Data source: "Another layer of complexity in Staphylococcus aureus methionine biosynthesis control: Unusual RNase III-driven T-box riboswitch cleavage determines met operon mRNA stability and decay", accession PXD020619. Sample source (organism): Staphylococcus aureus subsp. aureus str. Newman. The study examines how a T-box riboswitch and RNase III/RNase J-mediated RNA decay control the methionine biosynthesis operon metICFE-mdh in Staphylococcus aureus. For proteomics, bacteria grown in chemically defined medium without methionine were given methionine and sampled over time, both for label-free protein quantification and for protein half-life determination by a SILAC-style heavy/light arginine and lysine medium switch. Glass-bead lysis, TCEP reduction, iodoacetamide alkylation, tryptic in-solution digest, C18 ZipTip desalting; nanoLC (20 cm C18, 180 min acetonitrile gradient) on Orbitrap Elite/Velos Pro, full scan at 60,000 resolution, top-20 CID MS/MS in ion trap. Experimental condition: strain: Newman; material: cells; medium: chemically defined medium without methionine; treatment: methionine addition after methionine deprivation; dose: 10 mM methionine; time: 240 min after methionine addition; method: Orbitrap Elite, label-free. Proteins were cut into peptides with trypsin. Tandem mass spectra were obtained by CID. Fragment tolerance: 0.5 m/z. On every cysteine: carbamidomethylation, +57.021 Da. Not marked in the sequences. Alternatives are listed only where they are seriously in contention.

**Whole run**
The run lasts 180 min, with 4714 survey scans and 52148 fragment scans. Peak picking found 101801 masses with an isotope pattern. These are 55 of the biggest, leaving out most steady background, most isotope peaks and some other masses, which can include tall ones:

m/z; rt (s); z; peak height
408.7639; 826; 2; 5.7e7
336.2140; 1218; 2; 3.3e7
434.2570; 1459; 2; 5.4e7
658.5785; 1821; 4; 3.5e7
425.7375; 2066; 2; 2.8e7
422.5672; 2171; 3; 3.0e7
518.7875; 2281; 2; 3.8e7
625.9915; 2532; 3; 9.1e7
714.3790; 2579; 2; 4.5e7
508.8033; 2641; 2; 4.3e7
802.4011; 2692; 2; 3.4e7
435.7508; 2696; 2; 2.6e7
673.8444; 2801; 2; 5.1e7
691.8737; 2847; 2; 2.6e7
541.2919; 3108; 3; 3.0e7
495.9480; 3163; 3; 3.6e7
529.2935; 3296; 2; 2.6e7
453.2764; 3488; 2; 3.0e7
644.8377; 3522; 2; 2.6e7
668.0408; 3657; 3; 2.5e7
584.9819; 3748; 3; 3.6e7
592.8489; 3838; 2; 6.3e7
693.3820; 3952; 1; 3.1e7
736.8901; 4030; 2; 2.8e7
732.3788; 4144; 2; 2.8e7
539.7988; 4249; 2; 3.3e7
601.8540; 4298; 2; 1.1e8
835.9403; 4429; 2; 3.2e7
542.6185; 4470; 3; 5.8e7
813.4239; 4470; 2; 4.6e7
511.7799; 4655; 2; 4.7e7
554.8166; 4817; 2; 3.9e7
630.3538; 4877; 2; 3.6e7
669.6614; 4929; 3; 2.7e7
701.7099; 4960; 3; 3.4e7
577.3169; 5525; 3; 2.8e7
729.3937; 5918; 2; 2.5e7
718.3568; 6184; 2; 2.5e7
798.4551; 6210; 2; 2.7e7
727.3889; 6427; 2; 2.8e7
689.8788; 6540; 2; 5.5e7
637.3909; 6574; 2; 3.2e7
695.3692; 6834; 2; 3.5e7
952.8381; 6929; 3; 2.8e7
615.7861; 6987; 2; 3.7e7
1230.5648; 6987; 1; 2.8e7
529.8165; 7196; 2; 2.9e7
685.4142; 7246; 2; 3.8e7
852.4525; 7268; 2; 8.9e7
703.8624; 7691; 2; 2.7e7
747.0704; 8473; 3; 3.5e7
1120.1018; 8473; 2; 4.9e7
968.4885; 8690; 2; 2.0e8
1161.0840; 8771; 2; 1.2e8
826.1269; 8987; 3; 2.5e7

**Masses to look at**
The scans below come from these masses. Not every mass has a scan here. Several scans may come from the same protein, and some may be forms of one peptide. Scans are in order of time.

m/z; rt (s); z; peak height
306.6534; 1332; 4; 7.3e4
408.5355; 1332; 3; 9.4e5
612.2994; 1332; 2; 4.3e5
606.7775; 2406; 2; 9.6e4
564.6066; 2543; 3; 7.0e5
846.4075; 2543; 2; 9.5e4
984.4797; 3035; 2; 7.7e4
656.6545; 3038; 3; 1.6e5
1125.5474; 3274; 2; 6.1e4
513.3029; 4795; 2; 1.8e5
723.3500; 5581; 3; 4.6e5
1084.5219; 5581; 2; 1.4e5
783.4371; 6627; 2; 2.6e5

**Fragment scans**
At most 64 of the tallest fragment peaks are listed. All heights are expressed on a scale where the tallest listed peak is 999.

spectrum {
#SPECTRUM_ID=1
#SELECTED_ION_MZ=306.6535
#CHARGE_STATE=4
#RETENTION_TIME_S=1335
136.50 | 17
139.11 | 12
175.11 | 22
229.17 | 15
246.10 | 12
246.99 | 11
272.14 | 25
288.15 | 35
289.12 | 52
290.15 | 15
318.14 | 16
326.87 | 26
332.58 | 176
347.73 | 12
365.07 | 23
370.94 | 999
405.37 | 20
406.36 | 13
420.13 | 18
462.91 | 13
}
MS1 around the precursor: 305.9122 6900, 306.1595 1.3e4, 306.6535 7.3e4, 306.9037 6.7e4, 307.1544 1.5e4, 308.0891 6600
Leading candidate: IDWDREHPR
Match confidence: 98%
Ions assigned:
mz,ion
370.94,y8^3
332.58,y7^3
272.14,y2
175.11,y1
405.37,y6^2

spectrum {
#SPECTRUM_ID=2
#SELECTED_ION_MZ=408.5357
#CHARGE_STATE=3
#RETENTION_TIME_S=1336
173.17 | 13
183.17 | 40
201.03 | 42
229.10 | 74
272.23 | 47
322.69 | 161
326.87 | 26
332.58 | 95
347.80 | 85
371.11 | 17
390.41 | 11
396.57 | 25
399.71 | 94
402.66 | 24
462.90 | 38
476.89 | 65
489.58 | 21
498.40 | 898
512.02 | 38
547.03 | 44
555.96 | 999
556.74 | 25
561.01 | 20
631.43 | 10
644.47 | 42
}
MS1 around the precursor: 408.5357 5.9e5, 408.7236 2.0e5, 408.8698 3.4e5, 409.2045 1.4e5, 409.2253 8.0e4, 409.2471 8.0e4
Leading candidate: IDWDREHPR
Match confidence: 98%
Ions assigned:
mz,ion
555.96,y8^2
498.40,y7^2
332.58,y7^3
347.80,y5^2
229.10,b2
476.89,b7^2
272.23,y2
201.03,a2
402.66,parent-H2O^3

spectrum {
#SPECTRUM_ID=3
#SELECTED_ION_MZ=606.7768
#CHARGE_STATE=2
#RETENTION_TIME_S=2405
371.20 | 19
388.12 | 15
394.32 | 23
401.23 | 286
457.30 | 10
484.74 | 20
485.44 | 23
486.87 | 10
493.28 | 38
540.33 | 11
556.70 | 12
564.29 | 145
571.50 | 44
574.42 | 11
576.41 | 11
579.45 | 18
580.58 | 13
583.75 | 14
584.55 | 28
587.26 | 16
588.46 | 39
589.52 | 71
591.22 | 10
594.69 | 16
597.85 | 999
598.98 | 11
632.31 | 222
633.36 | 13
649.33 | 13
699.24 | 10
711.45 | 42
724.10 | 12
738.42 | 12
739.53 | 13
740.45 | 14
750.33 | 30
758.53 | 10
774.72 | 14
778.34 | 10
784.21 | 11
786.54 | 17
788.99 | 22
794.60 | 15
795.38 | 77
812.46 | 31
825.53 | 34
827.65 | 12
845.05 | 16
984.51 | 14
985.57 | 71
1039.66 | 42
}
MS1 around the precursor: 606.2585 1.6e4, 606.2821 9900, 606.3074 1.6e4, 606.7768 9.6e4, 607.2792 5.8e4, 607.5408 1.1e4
Leading candidate: QVCNFYPER
Match confidence: 99%
Ions assigned:
mz,ion
597.85,parent-H2O^2
401.23,y3
632.31,b5-NH3
564.29,y4
795.38,b6-NH3
985.57,y7
711.45,y5
493.28,y7^2
825.53,y6
812.46,b6
633.36,b5-NH3+i

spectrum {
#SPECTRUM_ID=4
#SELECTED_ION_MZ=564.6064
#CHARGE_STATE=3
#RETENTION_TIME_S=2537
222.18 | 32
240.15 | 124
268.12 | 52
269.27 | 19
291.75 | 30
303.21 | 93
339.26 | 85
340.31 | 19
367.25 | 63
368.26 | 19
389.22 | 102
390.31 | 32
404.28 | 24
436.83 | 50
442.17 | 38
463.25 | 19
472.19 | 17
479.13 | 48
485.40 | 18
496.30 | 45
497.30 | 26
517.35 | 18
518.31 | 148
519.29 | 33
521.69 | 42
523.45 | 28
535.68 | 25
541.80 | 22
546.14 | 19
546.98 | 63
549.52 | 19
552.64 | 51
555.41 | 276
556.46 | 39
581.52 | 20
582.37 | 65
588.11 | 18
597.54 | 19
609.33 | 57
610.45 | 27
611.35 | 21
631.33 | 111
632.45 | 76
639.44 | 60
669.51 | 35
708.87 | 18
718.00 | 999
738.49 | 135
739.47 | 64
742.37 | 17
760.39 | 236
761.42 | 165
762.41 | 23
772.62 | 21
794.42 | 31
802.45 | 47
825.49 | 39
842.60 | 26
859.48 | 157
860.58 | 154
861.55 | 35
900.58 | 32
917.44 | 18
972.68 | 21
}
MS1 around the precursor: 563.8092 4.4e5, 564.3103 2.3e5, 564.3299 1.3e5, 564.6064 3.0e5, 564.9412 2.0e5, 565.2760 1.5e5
Leading candidate: EKPYEKDYGPFYR
Match confidence: 99%
Ions assigned:
mz,ion
718.00,y11^2
518.31,b4
240.15,b2-H2O
582.37,y4
639.44,y5
802.45,y6
519.29,b4+i
523.45,y8^2
917.44,y7

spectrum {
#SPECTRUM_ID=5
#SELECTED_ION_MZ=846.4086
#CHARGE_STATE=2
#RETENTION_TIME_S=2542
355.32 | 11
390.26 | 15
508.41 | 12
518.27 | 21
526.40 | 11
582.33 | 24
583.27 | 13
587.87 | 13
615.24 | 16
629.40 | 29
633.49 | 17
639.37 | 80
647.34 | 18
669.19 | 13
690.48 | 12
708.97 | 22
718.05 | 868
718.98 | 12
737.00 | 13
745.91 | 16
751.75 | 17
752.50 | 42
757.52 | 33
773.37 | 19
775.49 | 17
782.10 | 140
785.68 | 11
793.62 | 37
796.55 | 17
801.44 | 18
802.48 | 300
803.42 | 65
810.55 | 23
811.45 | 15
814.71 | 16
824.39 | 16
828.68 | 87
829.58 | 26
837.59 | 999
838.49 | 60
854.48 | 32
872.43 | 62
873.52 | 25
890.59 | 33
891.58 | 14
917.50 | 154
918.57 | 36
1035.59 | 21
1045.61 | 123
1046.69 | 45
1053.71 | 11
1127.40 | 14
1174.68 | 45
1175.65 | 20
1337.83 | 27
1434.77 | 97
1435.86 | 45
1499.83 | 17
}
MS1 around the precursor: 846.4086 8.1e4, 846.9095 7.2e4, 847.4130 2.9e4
Same neutral mass as scan 4, at another charge and at about the same time. Recurring here: that scan's b4, y4, y5, y6, y7 and y11^2.
Leading candidate: EKPYEKDYGPFYR
Match confidence: 99%
Ions assigned:
mz,ion
837.59,parent-H2O^2
718.05,y11^2
802.48,y6
917.50,y7
782.10,y12^2
1045.61,y8
1434.77,y11
639.37,y5
803.42,y6+i
872.43,b7-H2O
1046.69,y8+i
1174.68,y9
1435.86,y11+i
918.57,y7+i
890.59,b7
757.52,b6-H2O
629.40,b5-H2O
582.33,y4
708.97,y11-H2O^2
1035.59,b8-H2O
518.27,b4
1175.65,y9+i
775.49,b6
891.58,b7+i

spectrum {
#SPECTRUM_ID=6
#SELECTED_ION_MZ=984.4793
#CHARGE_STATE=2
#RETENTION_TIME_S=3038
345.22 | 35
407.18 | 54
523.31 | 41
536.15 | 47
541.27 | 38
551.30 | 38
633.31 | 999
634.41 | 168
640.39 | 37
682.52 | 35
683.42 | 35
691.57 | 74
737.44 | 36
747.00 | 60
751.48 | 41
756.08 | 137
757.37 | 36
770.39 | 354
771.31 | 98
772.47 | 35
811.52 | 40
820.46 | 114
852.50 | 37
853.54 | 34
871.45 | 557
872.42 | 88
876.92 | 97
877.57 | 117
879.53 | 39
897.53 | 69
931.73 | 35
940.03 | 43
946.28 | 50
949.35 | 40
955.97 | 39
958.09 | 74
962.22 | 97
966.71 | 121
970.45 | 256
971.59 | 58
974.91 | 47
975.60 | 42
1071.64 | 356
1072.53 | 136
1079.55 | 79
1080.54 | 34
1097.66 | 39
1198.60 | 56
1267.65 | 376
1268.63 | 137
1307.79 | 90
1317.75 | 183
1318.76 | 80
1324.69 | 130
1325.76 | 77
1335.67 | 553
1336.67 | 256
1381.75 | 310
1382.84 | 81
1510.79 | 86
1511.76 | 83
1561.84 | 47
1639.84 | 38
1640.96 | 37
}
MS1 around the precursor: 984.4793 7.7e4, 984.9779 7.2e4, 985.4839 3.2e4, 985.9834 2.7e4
Leading candidate: SQIEEGGPVTVTHPEMTR
Match confidence: 99%
Ions assigned:
mz,ion
633.31,y5
871.45,y7
1335.67,b13
1267.65,y11
1071.64,y9
770.39,y6
1381.75,y13
970.45,y8
1336.67,b13+i
1317.75,b13-H2O
634.41,y5+i
756.08,y14^2
1268.63,y11+i
1072.53,y9+i
1324.69,y12
820.46,y15^2
771.31,y6+i
876.92,y16^2
872.42,y7+i
1510.79,y14
1511.76,y14+i
1382.84,y13+i
1318.76,b13-H2O+i
1079.55,b11-H2O
1325.76,y12+i
691.57,y13^2
897.53,b9
971.59,y8+i
1198.60,b12
407.18,y3
1561.84,b15
975.60,parent-H2O^2
879.53,b9-H2O
1097.66,b11
1639.84,y15
1640.96,y15+i
683.42,b7-H2O

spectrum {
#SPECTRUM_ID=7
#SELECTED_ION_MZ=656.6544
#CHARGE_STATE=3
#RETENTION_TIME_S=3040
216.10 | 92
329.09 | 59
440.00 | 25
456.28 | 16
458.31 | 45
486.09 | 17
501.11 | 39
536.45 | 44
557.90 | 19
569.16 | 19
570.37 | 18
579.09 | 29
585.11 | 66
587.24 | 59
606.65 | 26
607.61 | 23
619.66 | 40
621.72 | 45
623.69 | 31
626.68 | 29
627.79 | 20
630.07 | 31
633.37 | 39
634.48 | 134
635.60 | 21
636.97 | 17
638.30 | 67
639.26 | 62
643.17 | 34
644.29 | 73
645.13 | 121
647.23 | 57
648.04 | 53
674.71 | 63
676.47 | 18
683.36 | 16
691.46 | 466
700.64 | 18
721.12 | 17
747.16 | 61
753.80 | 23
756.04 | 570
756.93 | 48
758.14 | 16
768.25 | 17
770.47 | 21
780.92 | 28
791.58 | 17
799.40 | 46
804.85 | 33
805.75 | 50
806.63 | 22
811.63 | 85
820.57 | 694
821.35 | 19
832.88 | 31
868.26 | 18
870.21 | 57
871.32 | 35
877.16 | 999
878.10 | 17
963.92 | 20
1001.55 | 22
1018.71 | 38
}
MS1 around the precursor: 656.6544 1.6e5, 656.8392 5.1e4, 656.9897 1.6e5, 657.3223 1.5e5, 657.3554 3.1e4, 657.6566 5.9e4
Same neutral mass as scan 6, at another charge and at about the same time. Shared peaks include that scan's y5, y13^2, y14^2, y15^2 and y16^2.
Leading candidate: SQIEEGGPVTVTHPEMTR
Match confidence: 99%
Ions assigned:
mz,ion
877.16,y16^2
820.57,y15^2
756.04,y14^2
691.46,y13^2
634.48,y11^2
216.10,b2
811.63,y15-H2O^2
644.29,b6
329.09,b3
587.24,b5
458.31,b4
633.37,y5

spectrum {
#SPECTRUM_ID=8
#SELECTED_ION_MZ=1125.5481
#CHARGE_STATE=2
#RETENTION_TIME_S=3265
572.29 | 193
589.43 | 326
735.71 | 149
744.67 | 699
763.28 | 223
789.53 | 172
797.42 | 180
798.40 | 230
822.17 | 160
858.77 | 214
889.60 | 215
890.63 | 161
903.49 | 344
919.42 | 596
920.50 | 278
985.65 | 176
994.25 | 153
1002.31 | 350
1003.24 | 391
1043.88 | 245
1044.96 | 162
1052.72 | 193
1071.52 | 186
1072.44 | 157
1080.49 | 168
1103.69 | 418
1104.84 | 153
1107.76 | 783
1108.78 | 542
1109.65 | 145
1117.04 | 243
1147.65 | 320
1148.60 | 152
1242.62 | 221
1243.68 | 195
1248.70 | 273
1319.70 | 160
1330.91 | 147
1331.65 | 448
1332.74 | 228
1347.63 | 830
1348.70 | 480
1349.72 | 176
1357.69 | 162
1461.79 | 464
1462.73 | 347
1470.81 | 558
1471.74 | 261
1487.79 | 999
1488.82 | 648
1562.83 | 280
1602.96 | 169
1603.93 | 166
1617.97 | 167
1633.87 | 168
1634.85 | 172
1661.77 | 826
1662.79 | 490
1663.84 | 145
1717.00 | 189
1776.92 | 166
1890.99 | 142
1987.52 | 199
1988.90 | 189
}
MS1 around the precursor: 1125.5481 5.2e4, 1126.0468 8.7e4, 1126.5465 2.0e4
Leading candidate: SCSTVIDRPMTVNTVNNDVK
Match confidence: 99%
Ions assigned:
mz,ion
1487.79,y13
1347.63,b12
1661.77,b15
744.67,y13^2
1488.82,y13+i
919.42,b8
1662.79,b15+i
1348.70,b12+i
1461.79,b13
1331.65,y12
1103.69,y10
1003.24,b18^2
1002.31,y18^2 or y9
1462.73,b13+i
903.49,y8
589.43,y5
1147.65,b10
1562.83,b14
920.50,b8+i
1248.70,b11
1332.74,y12+i
763.28,b7
858.77,y15^2
1052.72,b19^2
572.29,y5-NH3
985.65,y9-NH3
789.53,y7
1602.96,y14
1633.87,a15
1603.93,y14+i
1319.70,a12
1104.84,y10+i
1148.60,b10+i

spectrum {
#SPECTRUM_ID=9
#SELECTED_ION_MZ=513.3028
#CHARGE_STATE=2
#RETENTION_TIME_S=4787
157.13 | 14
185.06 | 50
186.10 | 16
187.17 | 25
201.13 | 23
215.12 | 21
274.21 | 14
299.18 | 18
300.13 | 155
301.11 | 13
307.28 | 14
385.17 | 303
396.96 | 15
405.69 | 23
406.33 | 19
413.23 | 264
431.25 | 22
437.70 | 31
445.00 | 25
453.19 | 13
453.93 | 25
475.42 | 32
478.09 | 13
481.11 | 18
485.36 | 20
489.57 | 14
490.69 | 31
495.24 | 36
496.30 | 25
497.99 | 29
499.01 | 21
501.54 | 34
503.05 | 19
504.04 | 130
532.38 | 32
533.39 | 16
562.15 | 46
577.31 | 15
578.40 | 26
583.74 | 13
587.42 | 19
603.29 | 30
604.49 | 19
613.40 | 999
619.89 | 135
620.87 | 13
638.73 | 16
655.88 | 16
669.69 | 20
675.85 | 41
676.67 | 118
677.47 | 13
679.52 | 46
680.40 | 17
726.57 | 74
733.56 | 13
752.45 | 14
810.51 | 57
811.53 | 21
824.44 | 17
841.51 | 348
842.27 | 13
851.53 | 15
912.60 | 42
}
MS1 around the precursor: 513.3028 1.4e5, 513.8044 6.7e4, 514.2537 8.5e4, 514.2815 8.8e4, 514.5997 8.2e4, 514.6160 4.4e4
Leading candidate: IADIPELVR
Match confidence: 99%
Ions assigned:
mz,ion
613.40,y5
841.51,y7
413.23,b4
300.13,b3
504.04,parent-H2O^2
726.57,y6
185.06,b2
912.60,y8

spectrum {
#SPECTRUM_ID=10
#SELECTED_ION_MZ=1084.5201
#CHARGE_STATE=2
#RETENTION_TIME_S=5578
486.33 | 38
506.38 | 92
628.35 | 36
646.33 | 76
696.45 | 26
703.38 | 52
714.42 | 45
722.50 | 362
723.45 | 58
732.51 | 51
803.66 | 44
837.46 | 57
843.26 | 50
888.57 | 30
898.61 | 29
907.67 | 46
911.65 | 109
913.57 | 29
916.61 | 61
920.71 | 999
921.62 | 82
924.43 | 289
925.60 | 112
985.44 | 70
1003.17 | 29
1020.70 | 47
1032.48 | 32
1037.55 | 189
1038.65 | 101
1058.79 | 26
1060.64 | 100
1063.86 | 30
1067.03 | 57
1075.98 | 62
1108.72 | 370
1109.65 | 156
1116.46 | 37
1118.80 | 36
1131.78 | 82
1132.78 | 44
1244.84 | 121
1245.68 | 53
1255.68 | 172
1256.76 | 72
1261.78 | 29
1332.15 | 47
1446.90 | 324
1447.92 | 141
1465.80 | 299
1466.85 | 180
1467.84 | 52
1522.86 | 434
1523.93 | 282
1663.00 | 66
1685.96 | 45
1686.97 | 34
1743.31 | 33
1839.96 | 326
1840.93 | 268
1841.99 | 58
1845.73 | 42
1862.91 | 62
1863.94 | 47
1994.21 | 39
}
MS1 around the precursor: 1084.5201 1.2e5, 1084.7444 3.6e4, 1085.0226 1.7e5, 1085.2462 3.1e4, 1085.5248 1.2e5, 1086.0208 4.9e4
Leading candidate: KAEPGYGPLFAISDSEAEMR
Match confidence: 99%
Ions assigned:
mz,ion
920.71,y17^2
1522.86,y14
1108.72,y10
722.50,y6
1839.96,y17
1446.90,b14
1465.80,y13
924.43,y8
1523.93,y14+i
1840.93,y17+i
1037.55,y9
1466.85,y13+i
1255.68,y11
1109.65,y10+i
1447.92,b14+i
1244.84,b12
925.60,y8+i
911.65,y17-H2O^2
1038.65,y9+i
1060.64,b10
506.38,y4
1131.78,b11
646.33,b6
1256.76,y11+i
1663.00,b16
1862.91,b18
723.45,y6+i
837.46,y7
1245.68,b12+i
703.38,b7
1863.94,b18+i
1685.96,y15
1132.78,b11+i
1686.97,y15+i
913.57,b9

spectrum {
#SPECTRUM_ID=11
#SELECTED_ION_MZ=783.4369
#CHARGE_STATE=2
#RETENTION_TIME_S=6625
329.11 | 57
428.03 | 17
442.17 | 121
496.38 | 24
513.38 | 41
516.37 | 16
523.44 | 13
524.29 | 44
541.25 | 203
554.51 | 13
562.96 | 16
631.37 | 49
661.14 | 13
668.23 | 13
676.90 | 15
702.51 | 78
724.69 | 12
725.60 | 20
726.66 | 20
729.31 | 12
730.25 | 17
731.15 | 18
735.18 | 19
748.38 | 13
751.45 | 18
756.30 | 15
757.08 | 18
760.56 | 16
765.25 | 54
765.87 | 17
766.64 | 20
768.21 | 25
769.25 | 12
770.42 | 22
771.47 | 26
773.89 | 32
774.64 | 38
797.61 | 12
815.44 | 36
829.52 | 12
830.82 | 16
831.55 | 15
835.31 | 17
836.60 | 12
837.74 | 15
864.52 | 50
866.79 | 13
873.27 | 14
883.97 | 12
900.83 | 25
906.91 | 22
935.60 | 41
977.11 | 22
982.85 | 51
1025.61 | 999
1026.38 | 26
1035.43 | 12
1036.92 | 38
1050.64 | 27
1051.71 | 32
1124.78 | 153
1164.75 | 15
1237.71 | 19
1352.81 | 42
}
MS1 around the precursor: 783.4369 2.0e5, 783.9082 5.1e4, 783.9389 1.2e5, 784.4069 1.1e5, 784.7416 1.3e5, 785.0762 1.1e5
Leading candidate: NVDIVPIIADVQNR
Match confidence: 99%
Ions assigned:
mz,ion
1025.61,y9
541.25,b5
1124.78,y10
442.17,b4
702.51,y6
329.11,b3
864.52,b8
631.37,y5
524.29,b5-NH3
1352.81,y12
935.60,b9
774.64,parent-H2O^2
815.44,y7
1050.64,b10
726.66,y13^2

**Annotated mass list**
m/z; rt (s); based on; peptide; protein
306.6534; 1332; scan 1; IDWDREHPR; SAV2309 (or a close relative)
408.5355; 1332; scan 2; IDWDREHPR; SAV2309 (or a close relative)
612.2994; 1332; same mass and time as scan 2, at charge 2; IDWDREHPR; SAV2309 (or a close relative)
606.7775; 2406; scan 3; QVCNFYPER; capD
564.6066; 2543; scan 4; EKPYEKDYGPFYR; SAV2309 (or a close relative)
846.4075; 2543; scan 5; EKPYEKDYGPFYR; SAV2309 (or a close relative)
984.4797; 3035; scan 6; SQIEEGGPVTVTHPEMTR; capD
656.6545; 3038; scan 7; SQIEEGGPVTVTHPEMTR; capD
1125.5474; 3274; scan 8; SCSTVIDRPMTVNTVNNDVK; SAV2309 (or a close relative)
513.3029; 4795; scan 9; IADIPELVR; capD
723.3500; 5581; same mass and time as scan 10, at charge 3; KAEPGYGPLFAISDSEAEMR; SAV2309 (or a close relative)
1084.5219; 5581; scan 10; KAEPGYGPLFAISDSEAEMR; SAV2309 (or a close relative)
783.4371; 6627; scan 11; NVDIVPIIADVQNR; capD

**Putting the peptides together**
- Scans 1, 2, 4, 5, 8 and 10: 4 peptides of Putative formate dehydrogenase SAV2309 (SAV2309, Q931G2). These scans cover residues 62-81, 129-141, 168-176 and 234-253 of its 984 residues. Each could also come from a close relative.
- Scans 3, 6, 7, 9 and 11: 4 peptides of Polysaccharide biosynthesis protein CapD (capD, A0A0H3KA15). These scans cover residues 198-206, 304-312, 337-350 and 466-483 of its 611 residues.